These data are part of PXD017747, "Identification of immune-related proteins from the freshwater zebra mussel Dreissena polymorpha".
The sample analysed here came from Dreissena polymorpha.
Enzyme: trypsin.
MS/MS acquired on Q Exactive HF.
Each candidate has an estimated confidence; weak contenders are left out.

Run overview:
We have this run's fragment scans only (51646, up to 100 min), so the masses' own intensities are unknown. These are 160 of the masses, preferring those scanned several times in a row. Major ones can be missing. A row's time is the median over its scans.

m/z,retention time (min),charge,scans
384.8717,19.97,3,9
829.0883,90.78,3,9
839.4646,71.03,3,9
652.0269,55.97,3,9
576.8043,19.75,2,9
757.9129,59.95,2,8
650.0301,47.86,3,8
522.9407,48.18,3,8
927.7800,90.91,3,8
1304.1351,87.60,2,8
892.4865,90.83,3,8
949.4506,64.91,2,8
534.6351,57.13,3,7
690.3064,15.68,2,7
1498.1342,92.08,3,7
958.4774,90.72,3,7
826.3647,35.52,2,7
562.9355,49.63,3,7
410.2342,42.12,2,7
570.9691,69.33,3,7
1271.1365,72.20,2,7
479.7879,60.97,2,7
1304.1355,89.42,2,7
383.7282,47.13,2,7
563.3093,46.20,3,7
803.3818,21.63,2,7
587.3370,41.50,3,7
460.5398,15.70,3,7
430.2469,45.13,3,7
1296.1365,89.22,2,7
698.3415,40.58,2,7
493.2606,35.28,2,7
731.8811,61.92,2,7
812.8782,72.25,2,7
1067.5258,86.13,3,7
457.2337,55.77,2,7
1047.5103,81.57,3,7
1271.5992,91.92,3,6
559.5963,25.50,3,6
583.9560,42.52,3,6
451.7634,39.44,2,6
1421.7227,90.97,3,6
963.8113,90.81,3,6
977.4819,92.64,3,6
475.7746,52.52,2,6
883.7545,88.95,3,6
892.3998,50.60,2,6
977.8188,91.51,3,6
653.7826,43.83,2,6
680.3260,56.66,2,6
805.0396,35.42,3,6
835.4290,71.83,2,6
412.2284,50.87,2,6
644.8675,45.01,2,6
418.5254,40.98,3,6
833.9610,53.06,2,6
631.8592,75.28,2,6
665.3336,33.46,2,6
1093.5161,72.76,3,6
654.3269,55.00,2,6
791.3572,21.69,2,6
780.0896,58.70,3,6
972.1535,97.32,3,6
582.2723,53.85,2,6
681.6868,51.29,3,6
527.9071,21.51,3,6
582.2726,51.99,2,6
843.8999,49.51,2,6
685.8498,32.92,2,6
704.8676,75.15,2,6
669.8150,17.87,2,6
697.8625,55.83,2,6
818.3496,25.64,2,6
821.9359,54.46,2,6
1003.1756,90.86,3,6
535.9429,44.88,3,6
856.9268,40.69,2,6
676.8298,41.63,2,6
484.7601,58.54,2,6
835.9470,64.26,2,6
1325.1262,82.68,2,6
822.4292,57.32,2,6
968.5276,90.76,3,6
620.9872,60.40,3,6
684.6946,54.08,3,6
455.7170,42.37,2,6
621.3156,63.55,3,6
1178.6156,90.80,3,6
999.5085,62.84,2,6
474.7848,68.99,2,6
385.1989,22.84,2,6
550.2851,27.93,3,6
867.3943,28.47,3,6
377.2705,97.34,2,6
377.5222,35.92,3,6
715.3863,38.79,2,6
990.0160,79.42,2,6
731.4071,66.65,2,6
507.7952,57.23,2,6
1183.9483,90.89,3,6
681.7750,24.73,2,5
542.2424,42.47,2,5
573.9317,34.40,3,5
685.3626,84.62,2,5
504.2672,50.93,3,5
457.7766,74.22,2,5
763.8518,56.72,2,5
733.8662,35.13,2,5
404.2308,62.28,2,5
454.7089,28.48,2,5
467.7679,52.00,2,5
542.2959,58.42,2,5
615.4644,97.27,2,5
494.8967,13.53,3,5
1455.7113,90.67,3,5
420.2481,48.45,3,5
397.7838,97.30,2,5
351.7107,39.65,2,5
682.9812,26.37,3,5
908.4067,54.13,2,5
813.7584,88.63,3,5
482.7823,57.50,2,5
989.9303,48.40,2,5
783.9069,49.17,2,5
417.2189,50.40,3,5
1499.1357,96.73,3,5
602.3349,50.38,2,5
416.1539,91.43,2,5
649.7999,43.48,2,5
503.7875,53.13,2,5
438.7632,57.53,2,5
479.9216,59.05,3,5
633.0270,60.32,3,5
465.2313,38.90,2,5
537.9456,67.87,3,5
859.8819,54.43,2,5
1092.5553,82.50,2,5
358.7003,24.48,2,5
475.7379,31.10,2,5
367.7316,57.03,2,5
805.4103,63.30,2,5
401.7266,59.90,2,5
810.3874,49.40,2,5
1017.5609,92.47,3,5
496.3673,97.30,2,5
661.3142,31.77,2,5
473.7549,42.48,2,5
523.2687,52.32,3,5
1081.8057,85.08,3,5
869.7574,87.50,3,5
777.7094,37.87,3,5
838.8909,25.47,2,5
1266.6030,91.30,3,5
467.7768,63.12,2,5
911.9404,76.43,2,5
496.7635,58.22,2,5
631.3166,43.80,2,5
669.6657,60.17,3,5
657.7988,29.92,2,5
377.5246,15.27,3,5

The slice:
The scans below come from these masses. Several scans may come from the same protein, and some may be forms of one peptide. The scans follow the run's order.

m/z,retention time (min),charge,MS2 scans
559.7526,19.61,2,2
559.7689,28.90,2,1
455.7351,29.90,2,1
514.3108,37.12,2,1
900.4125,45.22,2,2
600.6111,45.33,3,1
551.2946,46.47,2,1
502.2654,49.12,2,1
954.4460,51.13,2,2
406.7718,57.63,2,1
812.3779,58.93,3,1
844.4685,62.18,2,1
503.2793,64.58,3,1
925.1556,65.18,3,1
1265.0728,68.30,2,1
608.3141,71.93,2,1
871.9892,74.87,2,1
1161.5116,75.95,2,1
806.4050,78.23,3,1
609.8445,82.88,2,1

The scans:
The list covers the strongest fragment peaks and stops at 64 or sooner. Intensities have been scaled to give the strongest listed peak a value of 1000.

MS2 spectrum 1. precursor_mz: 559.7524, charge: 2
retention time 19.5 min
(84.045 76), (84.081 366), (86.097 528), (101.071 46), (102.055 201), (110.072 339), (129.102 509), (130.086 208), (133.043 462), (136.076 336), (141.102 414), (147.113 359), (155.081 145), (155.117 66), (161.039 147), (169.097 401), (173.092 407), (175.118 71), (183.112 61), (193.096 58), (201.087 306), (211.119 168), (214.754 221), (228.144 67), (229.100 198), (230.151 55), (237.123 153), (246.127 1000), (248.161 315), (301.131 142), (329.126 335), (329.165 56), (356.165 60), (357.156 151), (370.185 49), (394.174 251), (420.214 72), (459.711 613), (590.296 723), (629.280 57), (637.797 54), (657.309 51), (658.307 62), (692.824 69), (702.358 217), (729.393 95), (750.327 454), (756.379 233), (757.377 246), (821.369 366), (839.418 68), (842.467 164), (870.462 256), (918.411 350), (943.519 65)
Fragment matches: nothing assigned
Best candidate: unassigned

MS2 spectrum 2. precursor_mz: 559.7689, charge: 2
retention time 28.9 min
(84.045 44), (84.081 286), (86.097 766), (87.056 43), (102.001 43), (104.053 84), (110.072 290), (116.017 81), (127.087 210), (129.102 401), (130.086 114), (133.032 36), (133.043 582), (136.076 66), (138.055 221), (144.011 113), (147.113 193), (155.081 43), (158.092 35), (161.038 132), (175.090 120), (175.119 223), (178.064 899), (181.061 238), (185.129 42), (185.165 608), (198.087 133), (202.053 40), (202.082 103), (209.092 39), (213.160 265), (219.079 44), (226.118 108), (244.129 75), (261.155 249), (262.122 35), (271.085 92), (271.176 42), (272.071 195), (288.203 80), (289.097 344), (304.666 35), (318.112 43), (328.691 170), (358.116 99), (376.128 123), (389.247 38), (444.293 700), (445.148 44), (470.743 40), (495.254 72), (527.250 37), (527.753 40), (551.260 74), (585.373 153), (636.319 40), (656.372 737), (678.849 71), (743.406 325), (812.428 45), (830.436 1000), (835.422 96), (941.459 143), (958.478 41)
Fragment matches:
  84.05 immonium Q-NH3
  86.10 immonium L/I
  133.04 a1+
  158.09 y1-NH3+
  175.12 y1+
  185.17 internal-VL-CO
  213.16 internal-VL
  271.09 b2-H2O+
  271.18 y2-NH3+
  272.07 b2-NH3+
  288.20 y2+
  289.10 b2+
  328.69 y6++
  358.12 b3-H2O+
  376.13 b3+
  444.29 y4+
  445.15 b4-H2O+
  470.74 y9-H2O++
  656.37 y6+
  743.41 y7+
  812.43 y8-H2O+
  830.44 y8+
Best candidate: C[Carbamidomethyl]QSSPDGVLR
Conf.: high

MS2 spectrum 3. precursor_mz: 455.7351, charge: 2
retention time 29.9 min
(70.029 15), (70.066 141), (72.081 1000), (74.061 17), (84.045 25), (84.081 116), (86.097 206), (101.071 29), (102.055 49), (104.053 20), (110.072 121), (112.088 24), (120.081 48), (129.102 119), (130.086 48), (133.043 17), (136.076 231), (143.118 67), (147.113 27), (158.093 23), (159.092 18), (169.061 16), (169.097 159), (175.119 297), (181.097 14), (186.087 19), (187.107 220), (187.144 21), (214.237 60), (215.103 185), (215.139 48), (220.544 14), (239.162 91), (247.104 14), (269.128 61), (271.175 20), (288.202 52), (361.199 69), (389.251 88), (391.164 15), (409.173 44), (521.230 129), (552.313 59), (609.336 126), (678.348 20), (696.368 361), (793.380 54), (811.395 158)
Fragment matches:
  72.08 immonium V
  74.06 immonium T
  86.10 immonium L/I
  112.09 immonium R-NH3
  136.08 immonium Y
  158.09 y1-NH3+
  175.12 y1+
  187.11 a2+
  187.14 internal-TI-CO
  215.10 b2+
  215.14 internal-TI
  271.18 y2-NH3+
  288.20 y2+
  389.25 y3+
  409.17 internal-SGYT
  552.31 y4+
  609.34 y5+
  696.37 y6+
  793.38 y7-H2O+
  811.40 y7+
Best candidate: VDSGYTIR
Conf.: high

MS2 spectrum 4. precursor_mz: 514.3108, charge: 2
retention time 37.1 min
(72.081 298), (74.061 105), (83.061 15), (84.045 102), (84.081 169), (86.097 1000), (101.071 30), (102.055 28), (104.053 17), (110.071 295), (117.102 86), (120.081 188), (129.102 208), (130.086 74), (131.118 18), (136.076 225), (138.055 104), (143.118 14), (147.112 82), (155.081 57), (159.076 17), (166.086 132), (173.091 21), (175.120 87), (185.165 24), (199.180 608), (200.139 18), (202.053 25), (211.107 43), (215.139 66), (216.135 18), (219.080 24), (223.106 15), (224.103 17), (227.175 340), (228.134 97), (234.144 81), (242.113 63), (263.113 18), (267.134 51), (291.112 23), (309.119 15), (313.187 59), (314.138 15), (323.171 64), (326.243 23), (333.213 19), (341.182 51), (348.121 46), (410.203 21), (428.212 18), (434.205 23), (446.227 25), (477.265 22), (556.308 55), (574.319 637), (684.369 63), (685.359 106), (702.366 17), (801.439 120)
Fragment matches:
  72.08 immonium V
  84.05 immonium Q-NH3
  84.08 immonium K-NH3
  86.10 immonium L/I
  101.07 immonium Q
  129.10 y1-H2O+
  130.09 y1-NH3+
  147.11 y1+
  155.08 internal-PG
  199.18 a2+
  200.14 internal-VQ-CO
  216.14 y2-H2O+
  224.10 internal-PGS-H2O
  227.18 b2+
  228.13 internal-VQ
  234.14 y2+
  242.11 internal-PGS
  326.24 b3+
  333.21 y3+
  341.18 internal-PGSV
  428.21 internal-PGSVS
  477.27 y5+
  556.31 y6-H2O+
  574.32 y6+
  684.37 y7-H2O+
  801.44 y8+
Best candidate: LIVQPGSVSK
Conf.: high

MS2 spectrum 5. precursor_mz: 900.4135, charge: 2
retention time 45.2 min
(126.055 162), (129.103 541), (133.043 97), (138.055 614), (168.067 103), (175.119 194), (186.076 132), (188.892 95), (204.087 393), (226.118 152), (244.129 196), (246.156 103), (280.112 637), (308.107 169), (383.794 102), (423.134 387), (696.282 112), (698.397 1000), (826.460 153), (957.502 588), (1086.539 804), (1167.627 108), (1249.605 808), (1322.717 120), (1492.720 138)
Fragment matches:
  133.04 a1+
  175.12 y1+
  226.12 internal-QP
  244.13 internal-DK
  246.16 y2+
  280.11 a2+
  308.11 b2+
  423.13 b3+
  696.28 b5-H2O+
  698.40 y6+
  826.46 y7+
  957.50 y8+
  1086.54 y9+
  1249.61 y10+
  1492.72 y12+
Best candidate: C[Carbamidomethyl]FDKYEMQPNLQAR
Conf.: high

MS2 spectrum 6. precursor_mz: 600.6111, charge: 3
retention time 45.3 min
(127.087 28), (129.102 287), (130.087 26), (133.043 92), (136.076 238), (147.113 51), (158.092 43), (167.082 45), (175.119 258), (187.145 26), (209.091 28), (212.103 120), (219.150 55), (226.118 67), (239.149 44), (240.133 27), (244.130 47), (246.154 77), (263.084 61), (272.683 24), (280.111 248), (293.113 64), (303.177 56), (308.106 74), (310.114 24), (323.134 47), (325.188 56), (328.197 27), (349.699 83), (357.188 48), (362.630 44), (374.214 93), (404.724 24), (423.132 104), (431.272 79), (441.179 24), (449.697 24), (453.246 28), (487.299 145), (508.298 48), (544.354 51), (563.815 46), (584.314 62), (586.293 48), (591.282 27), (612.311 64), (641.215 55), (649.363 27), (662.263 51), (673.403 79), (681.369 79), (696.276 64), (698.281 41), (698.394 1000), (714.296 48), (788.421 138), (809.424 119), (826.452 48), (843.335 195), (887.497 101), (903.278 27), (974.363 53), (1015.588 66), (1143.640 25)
Same neutral mass as scan 5, at another charge and at about the same time. Shared peaks include that scan's b2+, b3+, y1+, y2+, y6+ and y7+.
Fragment matches:
  133.04 a1+
  136.08 immonium Y
  158.09 y1-NH3+
  175.12 y1+
  212.10 internal-PN
  226.12 internal-QP
  244.13 internal-DK
  246.15 y2+
  280.11 a2+
  293.11 internal-YE
  308.11 b2+
  325.19 internal-PNL
  349.70 y6++
  357.19 y3-NH3+
  374.21 y3+
  423.13 b3+
  453.25 internal-QPNL
  487.30 y4+
  584.31 y5-NH3+
  681.37 y6-NH3+
  696.28 b5-H2O+
  698.39 y6+
  714.30 b5+
  809.42 y7-NH3+
  826.45 y7+
  843.34 b6+
Best candidate: C[Carbamidomethyl]FDKYEMQPNLQAR
Conf.: high

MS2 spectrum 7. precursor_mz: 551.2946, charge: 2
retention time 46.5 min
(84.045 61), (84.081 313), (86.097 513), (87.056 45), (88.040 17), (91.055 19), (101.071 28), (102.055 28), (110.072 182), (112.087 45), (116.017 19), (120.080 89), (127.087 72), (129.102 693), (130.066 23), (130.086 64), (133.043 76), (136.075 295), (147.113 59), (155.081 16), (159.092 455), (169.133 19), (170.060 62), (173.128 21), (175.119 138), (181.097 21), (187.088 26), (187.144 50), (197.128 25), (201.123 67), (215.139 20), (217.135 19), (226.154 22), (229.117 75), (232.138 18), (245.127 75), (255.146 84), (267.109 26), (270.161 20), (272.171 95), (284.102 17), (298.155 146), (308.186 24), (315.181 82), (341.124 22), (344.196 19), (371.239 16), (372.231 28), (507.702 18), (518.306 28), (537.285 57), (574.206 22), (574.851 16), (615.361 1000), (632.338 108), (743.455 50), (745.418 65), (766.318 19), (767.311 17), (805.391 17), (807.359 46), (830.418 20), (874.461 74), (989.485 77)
Fragment matches:
  84.08 immonium K-NH3
  88.04 immonium D
  112.09 immonium R-NH3
  120.08 immonium F
  159.09 immonium W
  175.12 y1+
  255.15 y2-NH3+
  272.17 y2+
  308.19 y5++
  341.12 b3-H2O+
  344.20 internal-PFV
  371.24 y3+
  372.23 y6++
  518.31 y4+
  615.36 y5+
  743.46 y6+
  830.42 b7+
Best candidate: GDWKPFVPR
Conf.: high

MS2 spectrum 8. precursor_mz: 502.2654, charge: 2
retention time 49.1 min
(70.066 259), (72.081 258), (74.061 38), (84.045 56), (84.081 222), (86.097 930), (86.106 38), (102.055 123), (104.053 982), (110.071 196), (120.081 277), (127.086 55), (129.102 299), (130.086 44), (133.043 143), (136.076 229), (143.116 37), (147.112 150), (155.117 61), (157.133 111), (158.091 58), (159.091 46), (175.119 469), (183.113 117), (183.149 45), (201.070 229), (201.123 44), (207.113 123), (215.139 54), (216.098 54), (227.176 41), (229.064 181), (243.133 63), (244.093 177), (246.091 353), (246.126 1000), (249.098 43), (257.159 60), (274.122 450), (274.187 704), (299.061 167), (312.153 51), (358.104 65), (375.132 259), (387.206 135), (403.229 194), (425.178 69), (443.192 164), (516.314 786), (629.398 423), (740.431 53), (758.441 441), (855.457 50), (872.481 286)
Fragment matches:
  72.08 immonium V
  84.05 immonium E-H2O
  86.10 immonium L/I
  102.06 immonium E
  104.05 immonium M
  158.09 y1-NH3+
  175.12 y1+
  215.14 internal-EI-CO
  216.10 internal-NE-CO
  227.18 internal-IL
  229.06 b2-NH3+
  243.13 internal-EI
  244.09 internal-NE
  246.09 b2+
  257.16 y2-NH3+
  274.19 y2+
  358.10 b3-NH3+
  375.13 b3+
  403.23 y3+
  516.31 y4+
  629.40 y5+
  740.43 y6-H2O+
  758.44 y6+
  855.46 y7-NH3+
  872.48 y7+
Best candidate: MNEILEVR
Conf.: high

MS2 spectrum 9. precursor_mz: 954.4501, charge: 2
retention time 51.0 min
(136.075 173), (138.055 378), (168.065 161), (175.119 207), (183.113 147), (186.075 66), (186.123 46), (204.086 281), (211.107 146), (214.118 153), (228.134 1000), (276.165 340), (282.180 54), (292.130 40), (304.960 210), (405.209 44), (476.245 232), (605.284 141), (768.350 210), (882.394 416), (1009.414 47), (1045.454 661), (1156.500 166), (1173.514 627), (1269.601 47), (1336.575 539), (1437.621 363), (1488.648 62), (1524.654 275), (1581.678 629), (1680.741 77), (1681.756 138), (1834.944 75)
Fragment matches:
  136.08 immonium Y
  175.12 y1+
  186.12 internal-NV-CO
  211.11 b2-NH3+
  214.12 internal-NV
  228.13 b2+
  276.17 y2+
  292.13 internal-YQ
  405.21 y3+
  476.25 y4+
  605.28 y5+
  768.35 y6+
  882.39 y7+
  1045.45 y8+
  1173.51 y9+
  1336.58 y10+
  1437.62 y11+
  1524.65 y12+
  1581.68 y13+
  1680.74 y14+
  1681.76 y14+ iso1
Best candidate: LNVGSTYQYNYEAETR
Conf.: fairly high

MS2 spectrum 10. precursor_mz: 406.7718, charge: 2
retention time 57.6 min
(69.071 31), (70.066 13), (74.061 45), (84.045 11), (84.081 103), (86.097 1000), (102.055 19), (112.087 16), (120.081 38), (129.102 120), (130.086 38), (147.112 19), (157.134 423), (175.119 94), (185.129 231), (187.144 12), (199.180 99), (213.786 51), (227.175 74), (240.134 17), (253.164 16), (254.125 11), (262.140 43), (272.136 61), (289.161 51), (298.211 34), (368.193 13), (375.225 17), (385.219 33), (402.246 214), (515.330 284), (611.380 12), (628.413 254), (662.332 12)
Fragment matches:
  86.10 immonium L/I
  112.09 immonium R-NH3
  157.13 a2+
  175.12 y1+
  185.13 b2+
  199.18 internal-LL-CO
  227.18 internal-LL
  272.14 y2-NH3+
  289.16 y2+
  298.21 b3+
  385.22 y3-NH3+
  402.25 y3+
  515.33 y4+
  628.41 y5+
Best candidate: ALLLLNR
Conf.: high

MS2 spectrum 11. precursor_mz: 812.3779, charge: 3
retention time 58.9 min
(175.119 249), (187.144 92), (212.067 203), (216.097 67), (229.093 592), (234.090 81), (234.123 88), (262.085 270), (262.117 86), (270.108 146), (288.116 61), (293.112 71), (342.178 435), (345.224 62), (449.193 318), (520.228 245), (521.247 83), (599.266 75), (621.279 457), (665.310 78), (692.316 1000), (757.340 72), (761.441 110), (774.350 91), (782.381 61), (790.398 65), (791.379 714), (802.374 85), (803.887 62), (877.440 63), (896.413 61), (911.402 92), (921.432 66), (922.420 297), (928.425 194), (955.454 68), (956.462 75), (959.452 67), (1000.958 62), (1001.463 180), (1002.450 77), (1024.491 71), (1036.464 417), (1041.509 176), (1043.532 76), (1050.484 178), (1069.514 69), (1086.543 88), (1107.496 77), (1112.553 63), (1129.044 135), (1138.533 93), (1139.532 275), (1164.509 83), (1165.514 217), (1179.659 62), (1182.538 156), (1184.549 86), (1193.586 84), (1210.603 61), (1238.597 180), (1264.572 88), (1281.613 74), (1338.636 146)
Fragment matches:
  175.12 y1+
  234.12 a2+
  262.12 b2+
  270.11 internal-ADT-H2O
  288.12 internal-ADT
  449.19 y4+
  520.23 y5+
  599.27 b5+
  621.28 y6+
  692.32 y7+
  757.34 b7+
  774.35 y8-NH3+
  791.38 y8+
  911.40 b8-NH3+
  922.42 y9+
  928.43 b8+
  1024.49 b9-NH3+
  1036.46 y10+
  1041.51 b9+
  1107.50 y11+
  1112.55 b10+
Best candidate: NFEAHSAK[Carbamyl]LADTANMVATAGGC[Carbamidomethyl]R
Conf.: fairly high

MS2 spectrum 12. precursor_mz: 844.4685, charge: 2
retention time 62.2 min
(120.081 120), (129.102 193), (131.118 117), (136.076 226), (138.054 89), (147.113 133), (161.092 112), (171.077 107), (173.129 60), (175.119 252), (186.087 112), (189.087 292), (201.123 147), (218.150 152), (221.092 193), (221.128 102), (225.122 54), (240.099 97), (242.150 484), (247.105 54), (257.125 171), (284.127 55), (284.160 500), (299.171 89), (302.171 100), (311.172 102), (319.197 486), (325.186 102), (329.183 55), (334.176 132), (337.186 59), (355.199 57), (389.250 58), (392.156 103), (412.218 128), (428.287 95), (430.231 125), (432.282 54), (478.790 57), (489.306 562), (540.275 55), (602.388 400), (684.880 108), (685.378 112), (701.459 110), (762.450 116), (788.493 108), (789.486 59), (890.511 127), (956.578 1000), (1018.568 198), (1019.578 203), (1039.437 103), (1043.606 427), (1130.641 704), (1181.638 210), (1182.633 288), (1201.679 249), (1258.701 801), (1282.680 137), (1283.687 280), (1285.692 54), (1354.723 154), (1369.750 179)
Fragment matches:
  129.10 y1-H2O+
  147.11 y1+
  161.09 a2+
  171.08 b2-H2O+
  186.09 internal-QG
  189.09 b2+
  201.12 y2-NH3+
  218.15 y2+
  242.15 internal-LQ
  257.13 internal-QGA
  284.16 b3-H2O+
  299.17 internal-LQG
  302.17 b3+
  311.17 internal-SLQ-H2O
  319.20 y3+
  329.18 internal-SLQ
  355.20 internal-PASV
  412.22 b4-H2O+
  430.23 b4+
  432.28 y4+
  478.79 y10++
  489.31 y5+
  540.28 b6-H2O+
  602.39 y6+
  684.88 y15-H2O++
  685.38 y15-NH3++
  701.46 y7+
  788.49 y8+
  956.58 y10+
  1043.61 y11+
  1130.64 y12+
  1201.68 y13+
  1258.70 y14+
Best candidate: TSLQGASSPASVIGLTAK
Conf.: high

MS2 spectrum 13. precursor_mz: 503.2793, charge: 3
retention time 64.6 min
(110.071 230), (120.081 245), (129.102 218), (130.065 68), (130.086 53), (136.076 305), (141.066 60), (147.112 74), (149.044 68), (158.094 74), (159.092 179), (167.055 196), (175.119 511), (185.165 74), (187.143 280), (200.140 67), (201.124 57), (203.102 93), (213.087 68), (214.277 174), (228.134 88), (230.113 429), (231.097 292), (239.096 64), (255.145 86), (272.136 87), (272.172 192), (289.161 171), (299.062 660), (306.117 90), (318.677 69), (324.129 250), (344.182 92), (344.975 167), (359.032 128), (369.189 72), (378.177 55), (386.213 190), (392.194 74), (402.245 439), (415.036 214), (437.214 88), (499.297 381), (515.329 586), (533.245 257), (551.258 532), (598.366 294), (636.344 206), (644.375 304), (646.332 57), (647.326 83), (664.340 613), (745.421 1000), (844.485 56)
Fragment matches:
  110.07 immonium H
  158.09 y1-NH3+
  175.12 y1+
  200.14 internal-IN-CO
  201.12 internal-VT
  203.10 internal-TE-CO
  213.09 internal-TE-H2O
  228.13 internal-IN
  231.10 internal-TE
  272.14 y2-NH3+
  289.16 y2+
  306.12 b3-H2O+
  324.13 b3+
  344.18 internal-TEL
  402.25 y3+
  437.21 b4+
  515.33 y4+
  533.25 b5-H2O+
  551.26 b5+
  636.34 a6+
  644.38 y5+
  646.33 b6-H2O+
  664.34 b6+
  745.42 y6+
  844.49 y7+
Best candidate: EGHINIVTELINR
Conf.: high

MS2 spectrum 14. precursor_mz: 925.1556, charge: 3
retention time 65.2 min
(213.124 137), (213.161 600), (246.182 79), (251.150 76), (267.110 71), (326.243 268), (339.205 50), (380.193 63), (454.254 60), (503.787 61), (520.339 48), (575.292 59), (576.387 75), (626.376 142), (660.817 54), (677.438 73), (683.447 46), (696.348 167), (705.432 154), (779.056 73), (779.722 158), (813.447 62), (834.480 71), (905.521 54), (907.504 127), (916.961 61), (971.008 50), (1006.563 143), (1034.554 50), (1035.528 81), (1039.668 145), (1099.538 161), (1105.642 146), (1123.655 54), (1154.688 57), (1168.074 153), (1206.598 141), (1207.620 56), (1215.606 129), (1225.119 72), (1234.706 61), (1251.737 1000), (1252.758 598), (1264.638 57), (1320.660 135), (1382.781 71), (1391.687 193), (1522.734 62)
Fragment matches:
  213.16 b2+
  246.18 y2+
  251.15 internal-LH
  267.11 internal-HE
  326.24 b3+
  339.21 internal-PIQ
  380.19 internal-LHE
  520.34 y9++
  575.29 b10++
  576.39 b5+
  626.38 y11++
  660.82 b12++
  677.44 a6+
  683.45 y6+
  696.35 b13++
  705.43 b6+
  834.48 b7+
  905.52 b8+
  1006.56 a9+
  1034.55 b9+
  1039.67 y9+
  1099.54 y20++
  1154.69 y10+
  1168.07 y21++
  1206.60 b11+
  1215.61 y22-H2O++
  1234.71 y11-NH3+
  1251.74 y11+
  1264.64 b23++
  1320.66 b12+
  1382.78 y12+
  1391.69 b13+
  1522.73 b14+
Best candidate: LVILHEEAEDGNAMPDLSRPIQVVK
Conf.: high

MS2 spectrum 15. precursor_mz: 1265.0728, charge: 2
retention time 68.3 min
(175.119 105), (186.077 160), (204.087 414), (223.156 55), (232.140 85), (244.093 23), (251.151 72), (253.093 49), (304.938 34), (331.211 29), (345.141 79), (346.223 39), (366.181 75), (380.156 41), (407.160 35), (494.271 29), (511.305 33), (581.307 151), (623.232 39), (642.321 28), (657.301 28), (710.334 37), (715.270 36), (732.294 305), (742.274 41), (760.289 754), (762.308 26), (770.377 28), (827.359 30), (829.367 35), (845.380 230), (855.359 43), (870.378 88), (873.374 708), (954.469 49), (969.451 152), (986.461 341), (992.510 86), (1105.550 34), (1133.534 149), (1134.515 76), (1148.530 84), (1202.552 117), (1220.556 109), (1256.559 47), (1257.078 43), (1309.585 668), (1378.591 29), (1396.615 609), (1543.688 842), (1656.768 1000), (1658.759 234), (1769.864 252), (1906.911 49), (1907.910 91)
Fragment matches:
  175.12 y1+
  223.16 internal-HI-CO
  232.14 y2+
  244.09 internal-DQ
  251.15 internal-HI
  253.09 internal-DH
  331.21 y3+
  345.14 b3+
  494.27 y4+
  511.31 internal-HIIF
  581.31 y5+
  623.23 b5+
  732.29 a6+
  742.27 b6-H2O+
  760.29 b6+
  845.38 a7+
  855.36 b7-H2O+
  870.38 y7+
  873.37 b7+
  969.45 y8+
  986.46 b8+
  1133.53 b9+
  1148.53 y19-NH3++
  1202.55 b10-H2O+
  1220.56 b10+
  1256.56 parent-NH3++
  1309.59 y11+
  1378.59 y12-H2O+
  1396.62 y12+
  1543.69 y13+
  1656.77 y14+
  1769.86 y15+
  1906.91 y16+
  1907.91 y16+ iso1
Best candidate: TDQYDHIIFSPNEVC[Carbamidomethyl]ESYVGR
Conf.: high

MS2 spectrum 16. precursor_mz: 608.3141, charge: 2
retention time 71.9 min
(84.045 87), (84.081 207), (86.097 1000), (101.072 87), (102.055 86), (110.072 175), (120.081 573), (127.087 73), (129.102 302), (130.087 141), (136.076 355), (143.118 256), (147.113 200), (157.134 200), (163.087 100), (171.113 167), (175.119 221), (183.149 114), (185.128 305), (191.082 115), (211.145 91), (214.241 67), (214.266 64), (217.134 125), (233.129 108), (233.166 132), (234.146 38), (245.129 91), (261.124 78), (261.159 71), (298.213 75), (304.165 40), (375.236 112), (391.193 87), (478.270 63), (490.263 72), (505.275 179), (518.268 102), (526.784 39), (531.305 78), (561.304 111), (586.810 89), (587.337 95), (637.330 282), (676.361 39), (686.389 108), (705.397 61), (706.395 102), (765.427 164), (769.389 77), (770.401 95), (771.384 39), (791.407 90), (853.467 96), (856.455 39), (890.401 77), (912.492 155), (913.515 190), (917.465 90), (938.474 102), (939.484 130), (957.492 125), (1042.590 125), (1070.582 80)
Fragment matches:
  84.08 immonium K-NH3
  86.10 immonium L/I
  120.08 immonium F
  136.08 immonium Y
  175.12 y1+
  375.24 y3+
  490.26 y4+
  505.28 y8++
  637.33 y5+
  765.43 y6+
  912.49 y7+
Best candidate: [Carbamyl]-YPFKFDLSR
Conf.: low
Alternative assignments: YPFK[Carbamyl]FDLSR, very low

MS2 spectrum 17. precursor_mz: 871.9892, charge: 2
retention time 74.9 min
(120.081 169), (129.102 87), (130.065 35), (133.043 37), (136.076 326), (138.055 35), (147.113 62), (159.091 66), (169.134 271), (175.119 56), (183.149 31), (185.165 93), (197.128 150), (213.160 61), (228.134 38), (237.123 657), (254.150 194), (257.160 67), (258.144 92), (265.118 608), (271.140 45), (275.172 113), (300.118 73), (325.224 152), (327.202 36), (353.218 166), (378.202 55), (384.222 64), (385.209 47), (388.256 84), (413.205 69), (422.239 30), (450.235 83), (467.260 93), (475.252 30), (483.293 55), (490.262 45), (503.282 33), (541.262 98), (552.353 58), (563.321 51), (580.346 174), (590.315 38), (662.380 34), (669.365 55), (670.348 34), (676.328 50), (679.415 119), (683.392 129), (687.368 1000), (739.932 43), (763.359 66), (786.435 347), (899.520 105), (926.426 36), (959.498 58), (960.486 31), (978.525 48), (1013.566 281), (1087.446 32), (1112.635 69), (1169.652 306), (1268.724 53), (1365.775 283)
Fragment matches:
  129.10 y1-H2O+
  136.08 immonium Y
  147.11 y1+
  169.13 internal-PV-CO
  197.13 internal-PV
  228.13 internal-NI
  237.12 a2+
  254.15 internal-PVG
  257.16 y2-H2O+
  258.14 y2-NH3+
  265.12 b2+
  271.14 internal-GVN
  275.17 y2+
  300.12 internal-PSD
  327.20 internal-VNI
  353.22 internal-PVGV
  378.20 b3+
  384.22 internal-GVNI
  388.26 y3+
  413.21 internal-PSDI
  467.26 internal-PVGVN
  475.25 b4+
  503.28 y4+
  541.26 internal-PSDIQ
  580.35 internal-PVGVNI
  590.32 y5+
  670.35 y6-NH3+
  683.39 y13++
  687.37 y6+
  739.93 y14++
  786.44 y7+
  899.52 y8+
  1013.57 y9+
  1112.64 y10+
  1169.65 y11+
  1268.72 y12+
  1365.78 y13+
Best candidate: TYLPVGVNIVPSDIQK
Conf.: high
Further peaks fit a co-eluting peptide: VIYADGEYTMFYAC[Carbamidomethyl]YSGETNQK, charge 3, m/z 870.71; its peaks: b2+ 213.16, y4+ 490.26, y6+ 676.33, y7+ 763.36, y8+ 926.43

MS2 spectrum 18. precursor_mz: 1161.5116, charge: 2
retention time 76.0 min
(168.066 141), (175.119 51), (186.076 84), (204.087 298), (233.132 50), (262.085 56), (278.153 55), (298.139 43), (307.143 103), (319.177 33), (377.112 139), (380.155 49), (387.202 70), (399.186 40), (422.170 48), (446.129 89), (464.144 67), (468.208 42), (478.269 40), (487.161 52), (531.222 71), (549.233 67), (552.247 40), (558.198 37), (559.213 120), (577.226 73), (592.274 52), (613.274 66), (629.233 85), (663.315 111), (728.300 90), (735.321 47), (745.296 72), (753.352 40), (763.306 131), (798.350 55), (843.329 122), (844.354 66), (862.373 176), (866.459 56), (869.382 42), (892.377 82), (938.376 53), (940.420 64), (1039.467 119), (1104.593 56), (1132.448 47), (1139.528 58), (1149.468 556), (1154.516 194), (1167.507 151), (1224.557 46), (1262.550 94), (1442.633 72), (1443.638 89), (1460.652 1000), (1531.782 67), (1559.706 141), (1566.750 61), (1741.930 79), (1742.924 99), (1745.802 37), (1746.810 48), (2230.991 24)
Fragment matches:
  262.09 b2+
  307.14 y2+
  377.11 b3+
  387.20 internal-SLW
  422.17 y3+
  446.13 b4-H2O+
  464.14 b4+
  487.16 internal-PNC[Carbamidomethyl]D
  549.23 a5+
  558.20 internal-PNC[Carbamidomethyl]DA
  559.21 b5-H2O+
  577.23 b5+
  592.27 y5+
  629.23 internal-PNC[Carbamidomethyl]DAA
  663.32 y6+
  745.30 b6-H2O+
  763.31 b6+
  844.35 b7-H2O+
  862.37 b7+
  938.38 y8+
  1132.45 y10-NH3+
  1149.47 y10+
  1262.55 y11+
  1442.63 y13-H2O+
  1443.64 y13-NH3+
  1460.65 y13+
  1559.71 y14+
  1745.80 y15+
  1746.81 y15+ iso1
Best candidate: C[Carbamidomethyl]TDSLWVPTLPNC[Carbamidomethyl]DAAVDC[Carbamidomethyl]K
Conf.: high

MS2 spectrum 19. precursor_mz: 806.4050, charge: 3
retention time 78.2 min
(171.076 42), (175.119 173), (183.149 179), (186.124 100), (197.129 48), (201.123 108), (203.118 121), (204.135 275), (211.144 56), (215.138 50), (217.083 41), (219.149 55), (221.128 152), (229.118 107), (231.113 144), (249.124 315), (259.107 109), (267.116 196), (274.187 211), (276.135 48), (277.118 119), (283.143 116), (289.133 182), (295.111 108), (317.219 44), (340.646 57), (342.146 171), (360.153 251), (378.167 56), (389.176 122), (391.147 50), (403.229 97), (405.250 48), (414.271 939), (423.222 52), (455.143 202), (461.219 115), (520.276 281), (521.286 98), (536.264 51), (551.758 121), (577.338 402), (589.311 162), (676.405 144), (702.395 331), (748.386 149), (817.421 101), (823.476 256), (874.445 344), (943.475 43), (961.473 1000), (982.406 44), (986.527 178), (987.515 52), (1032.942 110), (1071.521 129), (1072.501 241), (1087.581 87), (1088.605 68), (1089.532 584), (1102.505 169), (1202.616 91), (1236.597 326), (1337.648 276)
Fragment matches:
  186.12 y2-H2O+
  204.14 y2+
  231.11 b2-CH4SO+
  267.12 a2+
  295.11 b2+
  317.22 y3+
  340.65 b5++
  389.18 b6++
  391.15 b3-CH4SO+
  405.25 internal-PPPI
  414.27 y4+
  423.22 internal-PPID
  455.14 b3+
  520.28 internal-PPPID
  551.76 b9++
  577.34 y5+
  676.41 y6+
  823.48 y7+
  986.53 y8+
  1087.58 y9+
  1102.51 b9+
  1202.62 y10+
Best candidate: M[Oxidation]FC[Carbamidomethyl]KPPPIDLDTYFVYPIGK
Conf.: high
Further peaks fit a co-eluting peptide: EFTFQSGDLWEVR, charge 2, m/z 807.38; its peaks: y1+ 175.12, y2+ 274.19, b2+ 277.12, b3+ 378.17, y3+ 403.23, y4+ 589.31, y5+ 702.40, y6+ 817.42, y7+ 874.45, y8+ 961.47, y9+ 1089.53, y10+ 1236.60, y11+ 1337.65

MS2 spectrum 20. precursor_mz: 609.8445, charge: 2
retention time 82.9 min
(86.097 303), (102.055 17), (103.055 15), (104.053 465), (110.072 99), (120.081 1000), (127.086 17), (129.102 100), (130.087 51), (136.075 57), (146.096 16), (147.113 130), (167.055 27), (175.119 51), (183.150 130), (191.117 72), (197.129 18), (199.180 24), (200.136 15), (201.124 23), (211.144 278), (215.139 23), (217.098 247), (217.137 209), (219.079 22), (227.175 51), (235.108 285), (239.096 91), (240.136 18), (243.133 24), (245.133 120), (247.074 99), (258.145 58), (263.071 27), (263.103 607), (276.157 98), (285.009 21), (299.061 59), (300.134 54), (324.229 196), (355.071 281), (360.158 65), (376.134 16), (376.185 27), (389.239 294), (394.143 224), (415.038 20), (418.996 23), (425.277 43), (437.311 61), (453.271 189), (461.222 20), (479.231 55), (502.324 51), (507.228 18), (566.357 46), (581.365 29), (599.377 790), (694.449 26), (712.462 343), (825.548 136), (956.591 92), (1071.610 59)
Fragment matches:
  86.10 immonium L/I
  102.06 immonium E
  104.05 immonium M
  120.08 immonium F
  129.10 y1-H2O+
  130.09 y1-NH3+
  147.11 y1+
  183.15 internal-IP-CO
  199.18 internal-II-CO
  211.14 internal-IP
  215.14 internal-LE-CO
  217.14 internal-MI-CO
  219.08 internal-DM-CO
  227.18 internal-II
  235.11 a2+
  243.13 internal-LE
  245.13 internal-MI
  247.07 internal-DM
  258.15 y2-H2O+
  263.10 b2+
  276.16 y2+
  324.23 internal-IIP
  360.16 internal-DMI
  376.13 b3-H2O+
  389.24 y3+
  394.14 b3+
  437.31 internal-IIPI
  453.27 internal-PILE
  479.23 a4+
  502.32 y4+
  507.23 b4+
  581.37 y5-H2O+
  599.38 y5+
  694.45 y6-H2O+
  712.46 y6+
  825.55 y7+
  956.59 y8+
  1071.61 y9+
Best candidate: FDMIIPILEK
Conf.: high

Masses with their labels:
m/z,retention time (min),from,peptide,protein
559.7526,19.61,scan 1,unassigned,-
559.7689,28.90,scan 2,C[Carbamidomethyl]QSSPDGVLR,ABC transmembrane type-1 domain-containing protein (A0A9D4NKT4)
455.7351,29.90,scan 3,VDSGYTIR,Vinculin (A0A9D4N7T8)
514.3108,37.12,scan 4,LIVQPGSVSK,ABC transmembrane type-1 domain-containing protein (A0A9D4NKT4)
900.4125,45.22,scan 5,C[Carbamidomethyl]FDKYEMQPNLQAR,Metalloendopeptidase (A0A9D4FCS7)
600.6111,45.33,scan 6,C[Carbamidomethyl]FDKYEMQPNLQAR,Metalloendopeptidase (A0A9D4FCS7)
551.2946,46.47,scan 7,GDWKPFVPR,Metalloendopeptidase (A0A9D4FCS7)
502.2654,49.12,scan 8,MNEILEVR,ABC transmembrane type-1 domain-containing protein (A0A9D4NKT4)
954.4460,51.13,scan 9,LNVGSTYQYNYEAETR,Vitellogenin domain-containing protein (A0A9D4HGC0)
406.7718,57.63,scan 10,ALLLLNR,ABC transmembrane type-1 domain-containing protein (A0A9D4NKT4)
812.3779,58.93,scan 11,NFEAHSAK[Carbamyl]LADTANMVATAGGC[Carbamidomethyl]R,Vinculin (A0A9D4N7T8)
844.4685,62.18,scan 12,TSLQGASSPASVIGLTAK,Vitellogenin domain-containing protein (A0A9D4HGC0)
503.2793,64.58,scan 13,EGHINIVTELINR,Ankyrin (A0A9D4RKC4)
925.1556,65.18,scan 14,LVILHEEAEDGNAMPDLSRPIQVVK,Vinculin (A0A9D4N7T8)
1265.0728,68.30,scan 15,TDQYDHIIFSPNEVC[Carbamidomethyl]ESYVGR,Metalloendopeptidase (A0A9D4FCS7)
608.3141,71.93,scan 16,[Carbamyl]-YPFKFDLSR (uncertain),"ABC transmembrane type-1 domain-containing protein (A0A9D4NKT4), if the peptide is right"
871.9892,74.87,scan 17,TYLPVGVNIVPSDIQK,ABC transmembrane type-1 domain-containing protein (A0A9D4NKT4)
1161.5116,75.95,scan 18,C[Carbamidomethyl]TDSLWVPTLPNC[Carbamidomethyl]DAAVDC[Carbamidomethyl]K,Metalloendopeptidase (A0A9D4FCS7)
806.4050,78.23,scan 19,M[Oxidation]FC[Carbamidomethyl]KPPPIDLDTYFVYPIGK,Metalloendopeptidase (A0A9D4FCS7)
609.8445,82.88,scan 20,FDMIIPILEK,Protein kinase domain-containing protein (A0A9D4K8C6)

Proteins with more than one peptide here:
- Scans 2, 4, 8, 10 and 17: 5 peptides of ABC transmembrane type-1 domain-containing protein (DPMN_022706, A0A9D4NKT4). These scans cover residues 268-277, 296-302, 577-586, 933-940 and 1080-1095 of its 1374 residues. Scan 16 may belong here too.
- Scans 3, 11 and 14: 3 peptides of Vinculin (DPMN_012852, A0A9D4N7T8). These scans cover residues 4-28, 505-527 and 993-1000 of its 1009 residues.
- Scans 5, 6, 7, 15, 18 and 19: 5 peptides of Metalloendopeptidase (DPMN_149958, A0A9D4FCS7). These scans cover residues 903-923, 1087-1106, 1270-1289, 1382-1395 and 1402-1410 of its 1632 residues.
- Scans 9 and 12: 2 peptides of Vitellogenin domain-containing protein (DPMN_105052, A0A9D4HGC0). These scans cover residues 9-42 of its 60 residues.